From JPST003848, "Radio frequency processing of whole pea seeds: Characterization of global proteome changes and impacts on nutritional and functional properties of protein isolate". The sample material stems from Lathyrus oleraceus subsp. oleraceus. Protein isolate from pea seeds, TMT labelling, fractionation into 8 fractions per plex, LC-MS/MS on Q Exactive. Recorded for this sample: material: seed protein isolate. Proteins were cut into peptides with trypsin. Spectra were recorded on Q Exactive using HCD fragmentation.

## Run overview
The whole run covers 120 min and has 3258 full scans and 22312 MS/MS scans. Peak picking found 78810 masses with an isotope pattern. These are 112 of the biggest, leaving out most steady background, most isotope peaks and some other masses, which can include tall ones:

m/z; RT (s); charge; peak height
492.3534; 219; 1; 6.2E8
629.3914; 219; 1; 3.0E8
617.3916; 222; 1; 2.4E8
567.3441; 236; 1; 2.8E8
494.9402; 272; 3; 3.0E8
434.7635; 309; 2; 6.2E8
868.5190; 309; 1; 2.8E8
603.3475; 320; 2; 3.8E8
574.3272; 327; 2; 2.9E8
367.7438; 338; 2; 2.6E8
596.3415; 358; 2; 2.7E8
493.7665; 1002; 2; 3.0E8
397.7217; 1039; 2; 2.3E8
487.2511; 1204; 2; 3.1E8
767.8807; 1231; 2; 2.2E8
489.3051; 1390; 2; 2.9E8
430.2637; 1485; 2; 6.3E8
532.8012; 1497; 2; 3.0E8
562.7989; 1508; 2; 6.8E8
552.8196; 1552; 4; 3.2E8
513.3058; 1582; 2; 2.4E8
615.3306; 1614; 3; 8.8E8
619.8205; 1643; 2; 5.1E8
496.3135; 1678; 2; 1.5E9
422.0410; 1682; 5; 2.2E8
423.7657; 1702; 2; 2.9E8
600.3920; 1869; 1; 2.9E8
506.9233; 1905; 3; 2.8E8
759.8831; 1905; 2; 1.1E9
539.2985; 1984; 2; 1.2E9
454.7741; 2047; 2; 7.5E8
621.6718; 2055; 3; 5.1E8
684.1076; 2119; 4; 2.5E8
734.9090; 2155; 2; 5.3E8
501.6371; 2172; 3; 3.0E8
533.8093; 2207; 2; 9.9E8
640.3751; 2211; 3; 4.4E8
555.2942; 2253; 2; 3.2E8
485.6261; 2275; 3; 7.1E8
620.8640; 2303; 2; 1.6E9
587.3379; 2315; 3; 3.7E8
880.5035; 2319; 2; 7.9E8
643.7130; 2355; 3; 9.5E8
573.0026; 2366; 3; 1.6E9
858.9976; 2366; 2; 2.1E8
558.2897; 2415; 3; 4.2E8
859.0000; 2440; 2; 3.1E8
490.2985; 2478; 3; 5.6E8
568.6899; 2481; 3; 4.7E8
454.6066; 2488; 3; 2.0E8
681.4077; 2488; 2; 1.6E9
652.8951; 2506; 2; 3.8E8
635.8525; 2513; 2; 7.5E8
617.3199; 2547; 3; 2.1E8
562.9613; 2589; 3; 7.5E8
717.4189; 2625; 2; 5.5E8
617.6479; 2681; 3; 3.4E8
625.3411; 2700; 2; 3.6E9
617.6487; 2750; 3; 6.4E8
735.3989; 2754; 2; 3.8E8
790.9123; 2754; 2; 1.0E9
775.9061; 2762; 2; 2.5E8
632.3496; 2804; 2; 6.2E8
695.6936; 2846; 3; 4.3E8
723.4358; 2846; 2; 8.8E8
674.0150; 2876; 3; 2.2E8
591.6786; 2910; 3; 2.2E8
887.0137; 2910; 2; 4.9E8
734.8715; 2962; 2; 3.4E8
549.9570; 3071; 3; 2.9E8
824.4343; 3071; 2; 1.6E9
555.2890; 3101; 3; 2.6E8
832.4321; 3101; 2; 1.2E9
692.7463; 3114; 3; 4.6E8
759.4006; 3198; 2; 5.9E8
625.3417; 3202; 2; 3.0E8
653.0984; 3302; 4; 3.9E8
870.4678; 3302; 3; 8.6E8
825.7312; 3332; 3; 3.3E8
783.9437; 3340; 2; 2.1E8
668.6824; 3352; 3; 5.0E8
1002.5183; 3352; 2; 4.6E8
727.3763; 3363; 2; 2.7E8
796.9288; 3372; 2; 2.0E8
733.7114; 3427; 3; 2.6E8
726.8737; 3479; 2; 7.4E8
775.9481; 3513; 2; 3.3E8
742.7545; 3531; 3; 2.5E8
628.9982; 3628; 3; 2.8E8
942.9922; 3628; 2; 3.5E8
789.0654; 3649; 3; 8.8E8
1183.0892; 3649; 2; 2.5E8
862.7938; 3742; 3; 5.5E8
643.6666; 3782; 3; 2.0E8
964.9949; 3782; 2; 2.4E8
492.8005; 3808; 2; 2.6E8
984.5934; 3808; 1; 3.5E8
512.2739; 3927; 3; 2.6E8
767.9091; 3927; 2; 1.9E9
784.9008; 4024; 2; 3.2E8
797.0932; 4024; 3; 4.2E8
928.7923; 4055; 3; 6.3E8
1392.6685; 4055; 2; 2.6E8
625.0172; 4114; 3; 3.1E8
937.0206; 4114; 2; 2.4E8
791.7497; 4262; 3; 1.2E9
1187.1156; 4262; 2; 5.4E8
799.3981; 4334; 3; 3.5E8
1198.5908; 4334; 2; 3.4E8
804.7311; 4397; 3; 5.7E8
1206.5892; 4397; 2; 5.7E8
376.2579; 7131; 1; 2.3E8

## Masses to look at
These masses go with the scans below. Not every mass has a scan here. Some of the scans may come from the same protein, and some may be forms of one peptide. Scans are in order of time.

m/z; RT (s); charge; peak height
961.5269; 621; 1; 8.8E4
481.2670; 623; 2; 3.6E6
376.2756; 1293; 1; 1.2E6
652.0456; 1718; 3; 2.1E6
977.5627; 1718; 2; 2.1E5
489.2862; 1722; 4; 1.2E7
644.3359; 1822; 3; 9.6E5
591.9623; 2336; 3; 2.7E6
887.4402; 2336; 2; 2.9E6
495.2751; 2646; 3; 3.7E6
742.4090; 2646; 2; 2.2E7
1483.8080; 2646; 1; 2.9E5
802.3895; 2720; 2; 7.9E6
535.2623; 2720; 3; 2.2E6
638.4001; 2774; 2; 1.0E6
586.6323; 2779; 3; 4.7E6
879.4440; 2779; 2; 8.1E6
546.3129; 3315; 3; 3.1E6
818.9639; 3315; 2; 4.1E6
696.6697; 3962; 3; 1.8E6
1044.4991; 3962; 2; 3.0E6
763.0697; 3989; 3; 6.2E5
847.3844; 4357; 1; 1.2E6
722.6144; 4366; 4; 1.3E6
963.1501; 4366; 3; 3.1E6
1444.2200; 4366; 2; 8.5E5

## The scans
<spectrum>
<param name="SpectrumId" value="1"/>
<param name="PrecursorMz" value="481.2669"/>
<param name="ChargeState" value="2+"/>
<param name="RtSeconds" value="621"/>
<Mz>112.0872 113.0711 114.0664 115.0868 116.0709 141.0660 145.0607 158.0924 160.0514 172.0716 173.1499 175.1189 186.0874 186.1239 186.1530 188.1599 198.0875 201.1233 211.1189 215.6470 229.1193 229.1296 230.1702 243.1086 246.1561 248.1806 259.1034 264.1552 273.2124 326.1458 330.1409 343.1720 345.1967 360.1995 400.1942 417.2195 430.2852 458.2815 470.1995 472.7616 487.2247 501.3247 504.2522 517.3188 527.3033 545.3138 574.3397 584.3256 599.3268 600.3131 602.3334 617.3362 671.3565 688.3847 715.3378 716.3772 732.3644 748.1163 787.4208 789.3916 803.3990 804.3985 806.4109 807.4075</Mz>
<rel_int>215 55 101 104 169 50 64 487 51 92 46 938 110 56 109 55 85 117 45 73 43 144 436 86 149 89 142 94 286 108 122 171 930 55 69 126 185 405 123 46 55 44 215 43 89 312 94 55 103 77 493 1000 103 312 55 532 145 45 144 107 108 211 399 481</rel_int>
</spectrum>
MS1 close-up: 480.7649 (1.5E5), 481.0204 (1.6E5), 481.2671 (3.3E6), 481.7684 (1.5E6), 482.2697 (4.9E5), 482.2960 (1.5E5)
Assigned peaks: 112.0872 (imm. R-NH3); 145.0607 (SG internal); 158.0924 (y1-NH3); 172.0716 (GN internal); 175.1189 (y1); 186.0874 (NA internal); 201.1233 (IS internal); 229.1296 (y2-NH3); 230.1702 (tag ion); 243.1086 (GNA internal); 246.1561 (y2); 259.1034 (SGN internal); 330.1409 (SGNA internal); 343.1720 (y3-NH3); 345.1967 (b1); 360.1995 (y3); 400.1942 (y4-NH3); 417.2195 (y4); 430.2852 (a2); 458.2815 (b2); 487.2247 (y5-NH3); 504.2522 (y5); 517.3188 (a3); 527.3033 (b3-H2O); 545.3138 (b3); 574.3397 (a4); 584.3256 (b4-H2O); 599.3268 (y6-H2O); 600.3131 (y6-NH3); 602.3334 (b4); 617.3362 (y6); 688.3847 (a5); 716.3772 (b5); 787.4208 (b6)
Call: [TMT6plex]-DISGNAR (99%)

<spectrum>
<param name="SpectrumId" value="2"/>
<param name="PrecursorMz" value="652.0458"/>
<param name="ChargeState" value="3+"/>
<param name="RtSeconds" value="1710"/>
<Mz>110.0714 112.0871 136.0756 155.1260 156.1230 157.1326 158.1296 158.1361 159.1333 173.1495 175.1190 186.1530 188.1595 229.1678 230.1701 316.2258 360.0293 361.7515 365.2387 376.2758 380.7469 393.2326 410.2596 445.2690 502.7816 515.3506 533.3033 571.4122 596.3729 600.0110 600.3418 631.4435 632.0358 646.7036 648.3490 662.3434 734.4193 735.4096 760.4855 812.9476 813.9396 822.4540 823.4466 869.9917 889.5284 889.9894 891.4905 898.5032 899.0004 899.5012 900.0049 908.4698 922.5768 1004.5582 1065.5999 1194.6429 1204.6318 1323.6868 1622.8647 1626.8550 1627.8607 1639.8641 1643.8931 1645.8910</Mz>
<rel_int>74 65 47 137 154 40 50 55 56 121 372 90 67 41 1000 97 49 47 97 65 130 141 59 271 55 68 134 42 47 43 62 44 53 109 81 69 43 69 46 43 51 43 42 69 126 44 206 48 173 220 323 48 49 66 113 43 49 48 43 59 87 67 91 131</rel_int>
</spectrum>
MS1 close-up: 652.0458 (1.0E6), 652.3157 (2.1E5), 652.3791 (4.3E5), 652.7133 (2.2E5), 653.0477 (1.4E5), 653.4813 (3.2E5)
Assigned peaks: 112.0871 (imm. R-NH3); 136.0756 (imm. Y); 175.1190 (y1); 230.1701 (tag ion); 316.2258 (y3^2+); 365.2387 (a1); 380.7469 (y4^2+); 393.2326 (b1); 445.2690 (y5^2+); 502.7816 (y6^2+); 515.3506 (y2-NH3); 533.3033 (b5^2+); 631.4435 (y3); 662.3434 (b7^2+); 760.4855 (y4); 889.5284 (y5); 1004.5582 (y6); 1065.5999 (b5); 1194.6429 (b6); 1204.6318 (y8); 1323.6868 (b7)
Call: [TMT6plex]-YK[TMT6plex]AEDEEVK[TMT6plex]R (99%)

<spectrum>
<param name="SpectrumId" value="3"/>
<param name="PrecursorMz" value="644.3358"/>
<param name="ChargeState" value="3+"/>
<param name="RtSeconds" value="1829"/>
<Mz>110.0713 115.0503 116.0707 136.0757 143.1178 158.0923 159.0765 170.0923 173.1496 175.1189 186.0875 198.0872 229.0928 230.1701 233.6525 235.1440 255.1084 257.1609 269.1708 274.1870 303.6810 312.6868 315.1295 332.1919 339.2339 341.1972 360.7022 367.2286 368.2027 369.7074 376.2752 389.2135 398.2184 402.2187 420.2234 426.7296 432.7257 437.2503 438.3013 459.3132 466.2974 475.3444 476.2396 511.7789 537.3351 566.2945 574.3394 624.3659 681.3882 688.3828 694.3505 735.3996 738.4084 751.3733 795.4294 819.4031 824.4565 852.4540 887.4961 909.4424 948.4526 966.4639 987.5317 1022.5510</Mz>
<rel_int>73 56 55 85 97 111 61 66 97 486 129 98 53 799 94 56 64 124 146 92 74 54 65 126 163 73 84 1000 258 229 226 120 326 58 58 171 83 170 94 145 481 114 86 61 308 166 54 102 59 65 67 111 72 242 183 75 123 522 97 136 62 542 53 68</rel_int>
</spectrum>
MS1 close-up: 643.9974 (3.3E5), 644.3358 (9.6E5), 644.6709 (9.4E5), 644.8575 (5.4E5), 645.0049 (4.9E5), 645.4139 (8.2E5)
Assigned peaks: none
Call: no peptide assigned

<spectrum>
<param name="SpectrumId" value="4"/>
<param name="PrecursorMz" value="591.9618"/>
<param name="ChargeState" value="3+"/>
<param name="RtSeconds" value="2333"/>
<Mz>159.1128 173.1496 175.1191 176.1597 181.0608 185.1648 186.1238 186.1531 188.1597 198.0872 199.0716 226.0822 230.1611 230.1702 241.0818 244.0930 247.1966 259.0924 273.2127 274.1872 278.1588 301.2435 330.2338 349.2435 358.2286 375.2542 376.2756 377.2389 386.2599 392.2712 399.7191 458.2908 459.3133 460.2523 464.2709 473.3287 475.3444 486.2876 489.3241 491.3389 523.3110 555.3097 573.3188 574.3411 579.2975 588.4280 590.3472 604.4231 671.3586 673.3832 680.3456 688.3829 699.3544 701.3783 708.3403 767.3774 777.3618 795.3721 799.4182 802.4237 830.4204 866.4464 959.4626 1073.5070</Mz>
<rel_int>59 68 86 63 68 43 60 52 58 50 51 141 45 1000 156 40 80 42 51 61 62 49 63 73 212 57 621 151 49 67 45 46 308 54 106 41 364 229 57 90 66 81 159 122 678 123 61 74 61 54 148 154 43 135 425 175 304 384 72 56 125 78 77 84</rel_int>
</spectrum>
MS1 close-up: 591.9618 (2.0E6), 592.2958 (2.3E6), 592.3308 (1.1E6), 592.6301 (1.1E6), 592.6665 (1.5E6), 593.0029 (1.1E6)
Assigned peaks: 230.1702 (tag ion); 349.2435 (a1); 376.2756 (y1); 377.2389 (b1); 459.3133 (y2-CH4SO); 464.2709 (b2); 523.3110 (y2); 574.3411 (y3-CH4SO); 579.2975 (b3); 680.3456 (a4); 688.3829 (y4-CH4SO); 708.3403 (b4); 767.3774 (a5); 777.3618 (b5-H2O); 795.3721 (b5)
Call: [TMT6plex]-FSDESVQNDM[Oxidation]K[TMT6plex] (99%)

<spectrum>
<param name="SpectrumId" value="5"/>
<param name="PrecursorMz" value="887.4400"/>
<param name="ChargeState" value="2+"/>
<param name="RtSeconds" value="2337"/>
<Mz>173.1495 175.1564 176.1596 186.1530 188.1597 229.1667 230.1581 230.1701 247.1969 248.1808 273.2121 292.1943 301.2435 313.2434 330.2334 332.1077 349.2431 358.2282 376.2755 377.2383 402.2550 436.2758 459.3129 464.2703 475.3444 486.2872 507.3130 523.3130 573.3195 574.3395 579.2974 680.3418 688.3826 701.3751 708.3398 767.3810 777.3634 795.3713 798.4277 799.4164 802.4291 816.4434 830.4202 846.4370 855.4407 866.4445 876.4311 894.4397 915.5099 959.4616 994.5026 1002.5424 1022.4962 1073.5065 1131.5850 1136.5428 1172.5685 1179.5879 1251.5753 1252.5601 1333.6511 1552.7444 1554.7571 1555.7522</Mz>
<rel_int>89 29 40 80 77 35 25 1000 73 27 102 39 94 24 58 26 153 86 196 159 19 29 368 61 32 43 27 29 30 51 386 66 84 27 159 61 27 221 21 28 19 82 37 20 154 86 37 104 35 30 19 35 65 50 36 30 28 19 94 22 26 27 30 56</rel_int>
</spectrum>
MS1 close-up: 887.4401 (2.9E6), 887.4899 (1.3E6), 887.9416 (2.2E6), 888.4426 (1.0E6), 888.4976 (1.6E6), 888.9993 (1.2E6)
The same neutral mass as scan 4, in a different charge state and at about the same time. Recurring here: scan 4's b1, b2, b3, b4, b5, y1 and y2.
Assigned peaks: 230.1701 (tag ion); 332.1077 (SDE internal); 349.2431 (a1); 376.2755 (y1); 377.2383 (b1); 436.2758 (a2); 459.3129 (y2-CH4SO); 464.2703 (b2); 523.3130 (y2); 574.3395 (y3-CH4SO); 579.2974 (b3); 680.3418 (a4); 688.3826 (y4-CH4SO); 708.3398 (b4); 767.3810 (a5); 777.3634 (b5-H2O); 795.3713 (b5); 816.4434 (y5-CH4SO); 855.4407 (precursor-CH4SO^2+); 866.4445 (a6); 876.4311 (b6-H2O); 894.4397 (b6); 915.5099 (y6-CH4SO); 994.5026 (a7); 1002.5424 (y7-CH4SO); 1022.4962 (b7); 1131.5850 (y8-CH4SO); 1136.5428 (b8); 1251.5753 (b9); 1333.6511 (y10-CH4SO)
Call: [TMT6plex]-FSDESVQNDM[Oxidation]K[TMT6plex] (99%)

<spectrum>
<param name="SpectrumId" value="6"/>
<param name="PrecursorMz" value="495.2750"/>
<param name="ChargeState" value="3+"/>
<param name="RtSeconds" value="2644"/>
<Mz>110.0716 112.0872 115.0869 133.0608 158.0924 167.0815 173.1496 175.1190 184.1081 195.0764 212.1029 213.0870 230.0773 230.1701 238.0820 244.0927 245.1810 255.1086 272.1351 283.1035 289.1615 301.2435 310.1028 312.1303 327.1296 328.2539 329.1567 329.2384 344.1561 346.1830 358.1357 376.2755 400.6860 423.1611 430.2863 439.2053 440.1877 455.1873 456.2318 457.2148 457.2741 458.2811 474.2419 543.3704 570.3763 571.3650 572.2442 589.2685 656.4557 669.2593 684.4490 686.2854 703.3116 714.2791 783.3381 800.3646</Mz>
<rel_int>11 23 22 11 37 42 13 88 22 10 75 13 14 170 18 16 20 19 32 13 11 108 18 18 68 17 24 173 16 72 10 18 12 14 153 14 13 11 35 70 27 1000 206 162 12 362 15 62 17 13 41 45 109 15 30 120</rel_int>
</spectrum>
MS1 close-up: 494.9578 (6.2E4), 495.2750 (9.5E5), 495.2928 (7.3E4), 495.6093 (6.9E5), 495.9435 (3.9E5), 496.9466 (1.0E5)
Assigned peaks: 112.0872 (imm. R-NH3); 158.0924 (y1-NH3); 175.1190 (y1); 184.1081 (PN-CO internal); 212.1029 (PN internal); 230.0773 (ND internal); 230.1701 (tag ion); 244.0927 (DQ internal); 272.1351 (y2-NH3); 289.1615 (y2); 301.2435 (a1); 327.1296 (PND internal); 329.1567 (y3-NH3); 329.2384 (b1); 346.1830 (y3); 358.1357 (NDQ internal); 400.6860 (y7^2+); 430.2863 (a2); 455.1873 (PNDQ internal); 456.2318 (y4-H2O); 457.2148 (y4-NH3); 458.2811 (b2); 474.2419 (y4); 543.3704 (a3); 571.3650 (b3); 572.2442 (y5-NH3); 589.2685 (y5); 656.4557 (a4); 684.4490 (b4); 686.2854 (y6-NH3); 703.3116 (y6); 783.3381 (y7-NH3); 800.3646 (y7)
Call: [TMT6plex]-VEIIPNDQGNR (99%)

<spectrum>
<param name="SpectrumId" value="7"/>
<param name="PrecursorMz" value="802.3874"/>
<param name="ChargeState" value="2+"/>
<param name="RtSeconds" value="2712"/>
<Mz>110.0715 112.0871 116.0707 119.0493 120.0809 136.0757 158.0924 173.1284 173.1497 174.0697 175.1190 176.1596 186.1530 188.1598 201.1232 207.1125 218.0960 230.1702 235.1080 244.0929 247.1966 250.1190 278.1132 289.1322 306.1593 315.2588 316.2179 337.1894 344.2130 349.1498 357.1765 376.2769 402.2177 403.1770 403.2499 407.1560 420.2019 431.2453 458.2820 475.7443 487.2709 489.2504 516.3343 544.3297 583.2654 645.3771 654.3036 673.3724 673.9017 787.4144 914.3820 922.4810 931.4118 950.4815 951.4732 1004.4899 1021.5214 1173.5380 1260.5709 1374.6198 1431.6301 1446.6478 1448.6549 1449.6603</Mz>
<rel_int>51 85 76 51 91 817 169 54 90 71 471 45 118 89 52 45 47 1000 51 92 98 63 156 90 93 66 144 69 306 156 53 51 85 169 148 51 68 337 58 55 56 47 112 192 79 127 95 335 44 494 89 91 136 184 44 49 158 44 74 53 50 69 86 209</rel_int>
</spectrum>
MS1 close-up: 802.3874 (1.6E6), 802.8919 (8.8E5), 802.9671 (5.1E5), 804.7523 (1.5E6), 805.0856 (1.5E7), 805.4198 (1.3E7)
Assigned peaks: 112.0871 (imm. R-NH3); 136.0757 (imm. Y); 158.0924 (y1-NH3); 173.1284 (SL-CO internal); 175.1190 (y1); 201.1232 (SL internal); 207.1125 (YA-CO internal); 230.1702 (tag ion); 235.1080 (YA internal); 244.0929 (EN internal); 250.1190 (NY-CO internal); 278.1132 (NY internal); 289.1322 (y2-NH3); 306.1593 (y2); 316.2179 (a1); 344.2130 (b1); 349.1498 (NYA internal); 357.1765 (LEN internal); 403.1770 (y3-NH3); 403.2499 (a2); 407.1560 (ENY internal); 420.2019 (y3); 431.2453 (b2); 516.3343 (a3); 544.3297 (b3); 583.2654 (y4); 645.3771 (a4); 654.3036 (y5); 673.3724 (b4); 787.4144 (b5); 914.3820 (y7-NH3); 922.4810 (a6); 931.4118 (y7); 950.4815 (b6); 1004.4899 (b7-NH3); 1021.5214 (b7); 1173.5380 (y9); 1260.5709 (y10)
Call: [TMT6plex]-NSLENYAYNMR (90%)

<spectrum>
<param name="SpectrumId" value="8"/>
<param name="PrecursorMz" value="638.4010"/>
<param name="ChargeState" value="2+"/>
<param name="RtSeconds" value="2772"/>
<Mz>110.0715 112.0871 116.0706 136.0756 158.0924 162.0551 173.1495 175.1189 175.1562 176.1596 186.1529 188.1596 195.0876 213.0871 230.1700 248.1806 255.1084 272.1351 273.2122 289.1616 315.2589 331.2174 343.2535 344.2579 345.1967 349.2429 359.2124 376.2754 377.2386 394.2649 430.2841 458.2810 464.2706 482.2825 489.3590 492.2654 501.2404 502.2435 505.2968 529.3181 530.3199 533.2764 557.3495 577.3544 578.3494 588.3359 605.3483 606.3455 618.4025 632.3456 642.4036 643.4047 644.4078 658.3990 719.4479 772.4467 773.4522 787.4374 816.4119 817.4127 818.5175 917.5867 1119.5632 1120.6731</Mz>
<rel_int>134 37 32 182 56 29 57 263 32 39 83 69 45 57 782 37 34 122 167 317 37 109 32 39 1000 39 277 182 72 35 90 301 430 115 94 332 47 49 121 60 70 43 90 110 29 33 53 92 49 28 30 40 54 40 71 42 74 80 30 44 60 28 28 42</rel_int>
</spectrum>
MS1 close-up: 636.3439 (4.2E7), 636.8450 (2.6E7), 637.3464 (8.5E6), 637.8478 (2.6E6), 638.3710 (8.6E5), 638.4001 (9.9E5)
Assigned peaks: 230.1700 (tag ion); 331.2174 (a1); 359.2124 (b1); 376.2754 (y1); 430.2841 (a2); 458.2810 (b2); 489.3590 (y2); 557.3495 (b3); 618.4025 (y3); 658.3990 (b4); 719.4479 (y4); 787.4374 (b5); 818.5175 (y5); 917.5867 (y6)
Call: [TMT6plex]-EVVTELK[TMT6plex] (99%)

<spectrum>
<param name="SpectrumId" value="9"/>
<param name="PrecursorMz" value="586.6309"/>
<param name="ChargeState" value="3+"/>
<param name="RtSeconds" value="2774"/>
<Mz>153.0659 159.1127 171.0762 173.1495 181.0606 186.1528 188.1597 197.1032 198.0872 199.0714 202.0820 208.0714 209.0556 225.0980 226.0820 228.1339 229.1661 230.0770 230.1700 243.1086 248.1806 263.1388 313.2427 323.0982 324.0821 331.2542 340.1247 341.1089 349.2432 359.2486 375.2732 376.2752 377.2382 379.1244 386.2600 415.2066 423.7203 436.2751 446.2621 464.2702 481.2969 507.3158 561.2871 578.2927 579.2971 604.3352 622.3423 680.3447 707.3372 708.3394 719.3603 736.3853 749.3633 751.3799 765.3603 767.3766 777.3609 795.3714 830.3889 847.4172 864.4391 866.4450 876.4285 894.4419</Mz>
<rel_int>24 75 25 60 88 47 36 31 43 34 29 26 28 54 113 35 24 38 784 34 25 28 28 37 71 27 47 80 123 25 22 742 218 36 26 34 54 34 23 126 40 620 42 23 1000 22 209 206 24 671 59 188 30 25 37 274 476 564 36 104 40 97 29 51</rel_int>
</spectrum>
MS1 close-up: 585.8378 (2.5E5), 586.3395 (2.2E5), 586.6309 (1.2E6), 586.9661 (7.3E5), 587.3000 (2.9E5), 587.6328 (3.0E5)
Against scan 4, this peptide measures about 15.99 Da lighter. Shared peaks include scan 4's b1, b2, b3, b4, b5 and y1. Moved by the same mass: that scan's y2 to 507.3158.
Assigned peaks: 202.0820 (ND-CO internal); 228.1339 (VQ internal); 230.0770 (ND internal); 230.1700 (tag ion); 243.1086 (QN internal); 349.2432 (a1); 359.2486 (y1-NH3); 376.2752 (y1); 377.2382 (b1); 423.7203 (y5-H2O^2+); 436.2751 (a2); 446.2621 (b2-H2O); 464.2702 (b2); 507.3158 (y2); 561.2871 (b3-H2O); 579.2971 (b3); 604.3352 (y3-H2O); 622.3423 (y3); 680.3447 (a4); 708.3394 (b4); 719.3603 (y4-NH3); 736.3853 (y4); 767.3766 (a5); 777.3609 (b5-H2O); 795.3714 (b5); 847.4172 (y5-NH3); 864.4391 (y5); 866.4450 (a6); 876.4285 (b6-H2O); 894.4419 (b6)
Call: [TMT6plex]-FSDESVQNDMK[TMT6plex] (99%)

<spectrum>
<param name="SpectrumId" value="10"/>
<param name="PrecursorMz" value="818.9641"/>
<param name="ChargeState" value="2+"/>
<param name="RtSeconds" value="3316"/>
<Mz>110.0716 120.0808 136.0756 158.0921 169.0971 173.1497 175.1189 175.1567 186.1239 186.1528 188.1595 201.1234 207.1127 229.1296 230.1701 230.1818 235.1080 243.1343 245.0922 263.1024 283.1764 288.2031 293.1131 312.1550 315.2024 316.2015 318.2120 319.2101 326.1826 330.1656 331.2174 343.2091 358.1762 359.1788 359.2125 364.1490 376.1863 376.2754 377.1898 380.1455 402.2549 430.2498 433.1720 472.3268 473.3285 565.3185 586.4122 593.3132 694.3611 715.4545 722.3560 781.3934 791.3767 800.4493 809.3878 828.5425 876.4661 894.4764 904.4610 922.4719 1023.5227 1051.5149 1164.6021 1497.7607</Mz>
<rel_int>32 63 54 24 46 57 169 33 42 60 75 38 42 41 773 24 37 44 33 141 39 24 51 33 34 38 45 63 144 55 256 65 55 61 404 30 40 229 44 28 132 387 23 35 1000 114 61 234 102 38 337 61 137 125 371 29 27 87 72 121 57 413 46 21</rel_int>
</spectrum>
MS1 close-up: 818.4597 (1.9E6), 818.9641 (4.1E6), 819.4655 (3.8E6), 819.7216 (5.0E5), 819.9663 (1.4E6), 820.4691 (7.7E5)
Assigned peaks: 136.0756 (imm. Y); 201.1234 (SI internal); 207.1127 (AY-CO internal); 230.1701 (tag ion); 235.1080 (AY internal); 243.1343 (IE internal); 293.1131 (YE internal); 312.1550 (ESI-H2O internal); 330.1656 (ESI internal); 331.2174 (a1); 359.2125 (b1); 364.1490 (AYE internal); 376.2754 (y1); 380.1455 (YES internal); 402.2549 (a2); 430.2498 (b2); 473.3285 (y2); 565.3185 (a3); 586.4122 (y3); 593.3132 (b3); 694.3611 (a4); 715.4545 (y4); 722.3560 (b4); 781.3934 (a5); 791.3767 (b5-H2O); 809.3878 (b5); 828.5425 (y5); 894.4764 (a6); 904.4610 (b6-H2O); 922.4719 (b6); 1023.5227 (a7); 1051.5149 (b7); 1164.6021 (b8)
Call: [TMT6plex]-EAYESIEIPK[TMT6plex] (99%)

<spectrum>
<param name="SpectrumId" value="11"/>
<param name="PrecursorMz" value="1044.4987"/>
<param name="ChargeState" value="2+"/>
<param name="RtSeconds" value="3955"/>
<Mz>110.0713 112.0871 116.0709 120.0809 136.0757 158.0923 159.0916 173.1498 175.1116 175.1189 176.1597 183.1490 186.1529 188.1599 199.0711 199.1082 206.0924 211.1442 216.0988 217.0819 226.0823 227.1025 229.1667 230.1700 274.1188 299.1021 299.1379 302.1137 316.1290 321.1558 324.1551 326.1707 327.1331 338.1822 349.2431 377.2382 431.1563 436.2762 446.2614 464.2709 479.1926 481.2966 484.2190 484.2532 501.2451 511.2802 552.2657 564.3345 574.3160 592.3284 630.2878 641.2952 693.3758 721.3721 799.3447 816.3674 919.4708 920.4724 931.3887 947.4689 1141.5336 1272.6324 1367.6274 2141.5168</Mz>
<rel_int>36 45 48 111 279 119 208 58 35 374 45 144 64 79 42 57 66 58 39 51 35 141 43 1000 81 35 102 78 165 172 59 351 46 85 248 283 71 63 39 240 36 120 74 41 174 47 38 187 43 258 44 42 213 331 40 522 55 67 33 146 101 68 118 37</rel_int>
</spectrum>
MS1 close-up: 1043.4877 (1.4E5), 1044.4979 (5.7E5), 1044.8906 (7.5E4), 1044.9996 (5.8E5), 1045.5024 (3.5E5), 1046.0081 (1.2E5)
Assigned peaks: 112.0871 (imm. R-NH3); 120.0809 (imm. F); 136.0757 (imm. Y); 158.0923 (y1-NH3); 159.0916 (imm. W); 175.1189 (y1); 183.1490 (PI-CO internal); 199.1082 (EP-CO internal); 211.1442 (PI internal); 216.0988 (SQ internal); 227.1025 (EP internal); 230.1700 (tag ion); 274.1188 (DW-CO internal); 299.1379 (YY-CO internal); 302.1137 (DW internal); 316.1290 (WE internal); 321.1558 (y2-NH3); 324.1551 (PEP internal); 326.1707 (PID internal); 327.1331 (YY internal); 338.1822 (y2); 349.2431 (a1); 377.2382 (b1); 431.1563 (DWE internal); 436.2762 (a2); 446.2614 (b2-H2O); 464.2709 (b2); 479.1926 (WEY internal); 484.2190 (y3-NH3); 501.2451 (y3); 552.2657 (PEPID internal); 564.3345 (a3); 574.3160 (b3-H2O); 592.3284 (b3); 630.2878 (y4); 641.2952 (PIDWE internal); 693.3758 (a4); 721.3721 (b4); 799.3447 (y5-NH3); 816.3674 (y5); 919.4708 (a6); 931.3887 (y6); 947.4689 (b6); 1141.5336 (y8); 1272.6324 (b9); 1367.6274 (y10)
Call: [TMT6plex]-FSQEPEPIDWEYYR (99%)

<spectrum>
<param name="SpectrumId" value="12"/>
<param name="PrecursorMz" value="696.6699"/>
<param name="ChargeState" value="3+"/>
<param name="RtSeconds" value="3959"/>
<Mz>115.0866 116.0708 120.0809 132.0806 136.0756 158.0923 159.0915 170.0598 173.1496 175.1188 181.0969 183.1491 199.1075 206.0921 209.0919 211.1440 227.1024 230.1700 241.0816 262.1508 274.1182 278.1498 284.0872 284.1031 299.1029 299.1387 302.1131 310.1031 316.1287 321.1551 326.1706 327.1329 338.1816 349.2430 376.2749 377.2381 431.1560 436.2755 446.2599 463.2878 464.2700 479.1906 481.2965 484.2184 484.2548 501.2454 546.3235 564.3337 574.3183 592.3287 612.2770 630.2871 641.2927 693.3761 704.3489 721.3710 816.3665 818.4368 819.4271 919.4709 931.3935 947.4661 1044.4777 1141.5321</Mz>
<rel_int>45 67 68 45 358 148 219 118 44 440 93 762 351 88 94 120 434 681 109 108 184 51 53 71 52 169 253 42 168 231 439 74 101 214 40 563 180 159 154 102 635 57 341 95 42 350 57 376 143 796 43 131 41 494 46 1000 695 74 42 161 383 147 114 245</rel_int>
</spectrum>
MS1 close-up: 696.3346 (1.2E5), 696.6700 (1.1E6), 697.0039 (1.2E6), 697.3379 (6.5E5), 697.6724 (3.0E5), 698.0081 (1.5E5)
The same neutral mass as scan 11, at another charge and at about the same time. Shared peaks include scan 11's b6, y1, y2, y3, y4, y5, y6 and y8.
Assigned peaks: 120.0809 (imm. F); 136.0756 (imm. Y); 158.0923 (y1-NH3); 159.0915 (imm. W); 175.1188 (y1); 183.1491 (PI-CO internal); 199.1075 (EP-CO internal); 209.0919 (EP-H2O internal); 211.1440 (PI internal); 227.1024 (EP internal); 230.1700 (tag ion); 274.1182 (DW-CO internal); 299.1387 (YY-CO internal); 302.1131 (DW internal); 316.1287 (WE internal); 321.1551 (y2-NH3); 326.1706 (PID internal); 327.1329 (YY internal); 338.1816 (y2); 349.2430 (a1); 377.2381 (b1); 431.1560 (DWE internal); 436.2755 (a2); 446.2599 (b2-H2O); 464.2700 (b2); 479.1906 (WEY internal); 484.2184 (y3-NH3); 501.2454 (y3); 564.3337 (a3); 574.3183 (b3-H2O); 592.3287 (b3); 612.2770 (y4-H2O); 630.2871 (y4); 641.2927 (PIDWE internal); 693.3761 (a4); 704.3489 (b4-NH3); 721.3710 (b4); 816.3665 (y5); 919.4709 (a6); 931.3935 (y6); 947.4661 (b6); 1044.4777 (y7); 1141.5321 (y8)
Call: [TMT6plex]-FSQEPEPIDWEYYR (99%)

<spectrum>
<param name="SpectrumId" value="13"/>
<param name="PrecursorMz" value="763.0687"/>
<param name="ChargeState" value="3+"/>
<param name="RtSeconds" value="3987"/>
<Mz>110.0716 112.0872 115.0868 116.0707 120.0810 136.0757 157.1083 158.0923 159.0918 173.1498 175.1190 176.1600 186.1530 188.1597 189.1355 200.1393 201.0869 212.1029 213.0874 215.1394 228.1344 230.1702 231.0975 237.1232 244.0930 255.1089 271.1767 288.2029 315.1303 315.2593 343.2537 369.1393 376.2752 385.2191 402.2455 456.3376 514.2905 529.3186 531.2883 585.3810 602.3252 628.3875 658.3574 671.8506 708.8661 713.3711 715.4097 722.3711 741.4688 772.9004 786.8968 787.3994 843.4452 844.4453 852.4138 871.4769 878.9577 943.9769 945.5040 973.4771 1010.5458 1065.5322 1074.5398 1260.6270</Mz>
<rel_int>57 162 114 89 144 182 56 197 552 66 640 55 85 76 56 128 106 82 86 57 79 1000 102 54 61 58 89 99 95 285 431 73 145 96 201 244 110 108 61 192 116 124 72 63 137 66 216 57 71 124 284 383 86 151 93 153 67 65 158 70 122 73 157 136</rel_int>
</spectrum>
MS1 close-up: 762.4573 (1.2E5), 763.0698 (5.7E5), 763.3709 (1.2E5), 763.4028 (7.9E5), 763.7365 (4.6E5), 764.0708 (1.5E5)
Assigned peaks: 112.0872 (imm. R-NH3); 157.1083 (y1-H2O); 158.0923 (y1-NH3); 159.0918 (imm. W); 175.1190 (y1); 200.1393 (NL-CO internal); 201.0869 (AE internal); 213.0874 (ET-H2O internal); 228.1344 (NL internal); 230.1702 (tag ion); 231.0975 (ET internal); 244.0930 (EN internal); 271.1767 (y2-NH3); 288.2029 (y2); 315.1303 (AEN internal); 315.2593 (a1); 343.2537 (b1); 385.2191 (y3-NH3); 402.2455 (y3); 456.3376 (b2); 514.2905 (b7^2+); 531.2883 (y4); 585.3810 (b3); 602.3252 (y5); 671.8506 (b9^2+); 708.8661 (y11^2+); 713.3711 (b10-H2O^2+); 715.4097 (y6); 722.3711 (b10^2+); 786.8968 (b11^2+); 787.3994 (b11^2+ isotope); 843.4452 (b12^2+); 844.4453 (y7); 871.4769 (b6); 878.9577 (b13^2+); 945.5040 (y8); 1010.5458 (b7-NH3); 1074.5398 (y9); 1260.6270 (y10)
Call: [TMT6plex]-LLENGDRWETEIAENLR (99%)

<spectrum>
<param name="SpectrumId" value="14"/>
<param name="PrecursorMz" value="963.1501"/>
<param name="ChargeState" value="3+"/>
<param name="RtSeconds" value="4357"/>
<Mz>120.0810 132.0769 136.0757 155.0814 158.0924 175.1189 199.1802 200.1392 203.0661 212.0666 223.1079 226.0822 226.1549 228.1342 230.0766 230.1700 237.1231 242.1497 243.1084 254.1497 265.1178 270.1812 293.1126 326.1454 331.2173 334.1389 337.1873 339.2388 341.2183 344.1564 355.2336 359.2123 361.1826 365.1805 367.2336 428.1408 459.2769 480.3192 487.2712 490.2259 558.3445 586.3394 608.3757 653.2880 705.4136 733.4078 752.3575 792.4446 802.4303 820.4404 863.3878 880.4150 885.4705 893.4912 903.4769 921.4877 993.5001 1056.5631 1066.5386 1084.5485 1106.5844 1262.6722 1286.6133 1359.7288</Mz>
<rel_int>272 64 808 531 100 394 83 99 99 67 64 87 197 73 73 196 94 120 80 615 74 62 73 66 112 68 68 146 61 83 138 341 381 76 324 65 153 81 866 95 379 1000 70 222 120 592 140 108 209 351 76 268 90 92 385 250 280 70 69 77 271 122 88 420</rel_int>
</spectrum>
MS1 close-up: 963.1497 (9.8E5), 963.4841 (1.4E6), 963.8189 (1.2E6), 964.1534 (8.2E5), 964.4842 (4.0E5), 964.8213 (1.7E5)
Assigned peaks: 120.0810 (imm. F); 136.0757 (imm. Y); 155.0814 (PG internal); 158.0924 (y1-NH3); 175.1189 (y1); 200.1392 (QV-CO internal); 203.0661 (SD internal); 228.1342 (QV internal); 230.0766 (DN internal); 230.1700 (tag ion); 237.1231 (TY-CO internal); 242.1497 (IQ internal); 243.1084 (NQ internal); 254.1497 (PGV internal); 265.1178 (TY internal); 270.1812 (GVL internal); 293.1126 (YE internal); 331.2173 (a1); 341.2183 (IQV internal); 344.1564 (y3-NH3); 355.2336 (LIQ internal); 359.2123 (b1); 361.1826 (y3); 367.2336 (PGVL internal); 459.2769 (a2); 480.3192 (PGVLI internal); 487.2712 (b2); 490.2259 (y4); 558.3445 (a3); 586.3394 (b3); 608.3757 (PGVLIQ internal); 653.2880 (y5); 705.4136 (a4); 733.4078 (b4); 752.3575 (y6); 792.4446 (a5); 802.4303 (b5-H2O); 820.4404 (b5); 863.3878 (y7-NH3); 880.4150 (y7); 893.4912 (a6); 903.4769 (b6-H2O); 921.4877 (b6); 993.5001 (y8); 1056.5631 (a7); 1066.5386 (b7-H2O); 1084.5485 (b7); 1106.5844 (y9); 1262.6722 (y11); 1286.6133 (b9); 1359.7288 (y12)
Call: [TMT6plex]-EQVFSTYSDNQPGVLIQVYEGER (99%)

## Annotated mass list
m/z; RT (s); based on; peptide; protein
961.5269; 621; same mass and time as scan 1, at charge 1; [TMT6plex]-DISGNAR; hsp70
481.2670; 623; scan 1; [TMT6plex]-DISGNAR; hsp70
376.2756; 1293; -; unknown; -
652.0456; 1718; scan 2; [TMT6plex]-YK[TMT6plex]AEDEEVK[TMT6plex]R; hsp70
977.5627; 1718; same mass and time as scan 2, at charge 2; [TMT6plex]-YK[TMT6plex]AEDEEVK[TMT6plex]R; hsp70
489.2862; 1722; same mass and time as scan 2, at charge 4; [TMT6plex]-YK[TMT6plex]AEDEEVK[TMT6plex]R; hsp70
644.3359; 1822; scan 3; unknown; -
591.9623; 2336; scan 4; [TMT6plex]-FSDESVQNDM[Oxidation]K[TMT6plex]; hsp70
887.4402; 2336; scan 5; [TMT6plex]-FSDESVQNDM[Oxidation]K[TMT6plex]; hsp70
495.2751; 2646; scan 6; [TMT6plex]-VEIIPNDQGNR; hsp70
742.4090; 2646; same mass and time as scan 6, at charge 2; [TMT6plex]-VEIIPNDQGNR; hsp70
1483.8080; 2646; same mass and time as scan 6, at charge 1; [TMT6plex]-VEIIPNDQGNR; hsp70
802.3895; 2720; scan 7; [TMT6plex]-NSLENYAYNMR; hsp70
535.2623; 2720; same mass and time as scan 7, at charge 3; [TMT6plex]-NSLENYAYNMR; hsp70
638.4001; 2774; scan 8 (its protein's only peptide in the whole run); [TMT6plex]-EVVTELK[TMT6plex]; 5-methyltetrahydropteroyltriglutamate--homocysteine S-methyltransferase (A0A9D4WS68) (rests on one peptide)
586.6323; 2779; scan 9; [TMT6plex]-FSDESVQNDMK[TMT6plex]; hsp70
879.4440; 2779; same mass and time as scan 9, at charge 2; [TMT6plex]-FSDESVQNDMK[TMT6plex]; hsp70
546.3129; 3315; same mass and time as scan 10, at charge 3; [TMT6plex]-EAYESIEIPK[TMT6plex]; ATP synthase subunit d, mitochondrial (A0A9D4WDD3)
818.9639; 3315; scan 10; [TMT6plex]-EAYESIEIPK[TMT6plex]; ATP synthase subunit d, mitochondrial (A0A9D4WDD3)
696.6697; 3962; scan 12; [TMT6plex]-FSQEPEPIDWEYYR; ATP synthase subunit d, mitochondrial (A0A9D4WDD3)
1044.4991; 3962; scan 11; [TMT6plex]-FSQEPEPIDWEYYR; ATP synthase subunit d, mitochondrial (A0A9D4WDD3)
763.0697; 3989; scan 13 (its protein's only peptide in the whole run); [TMT6plex]-LLENGDRWETEIAENLR; 4Fe-4S ferredoxin-type domain-containing protein (A0A9D5AST5) (rests on one peptide)
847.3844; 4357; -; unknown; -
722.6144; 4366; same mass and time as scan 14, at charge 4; [TMT6plex]-EQVFSTYSDNQPGVLIQVYEGER; a variant or close relative of hsp70
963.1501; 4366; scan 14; [TMT6plex]-EQVFSTYSDNQPGVLIQVYEGER; a variant or close relative of hsp70
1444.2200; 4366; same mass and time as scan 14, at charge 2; [TMT6plex]-EQVFSTYSDNQPGVLIQVYEGER; a variant or close relative of hsp70

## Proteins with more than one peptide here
- Scans 1, 2, 4, 5, 6, 7, 9 and 14: 6 peptides of Heat shock protein hsp70 (hsp70, Q40980) or of its close relatives.
- Scans 10, 11 and 12: 2 peptides of ATP synthase subunit d, mitochondrial (KIW84_065019, A0A9D4WDD3). These scans cover residues 55-68 and 81-90 of its 168 residues.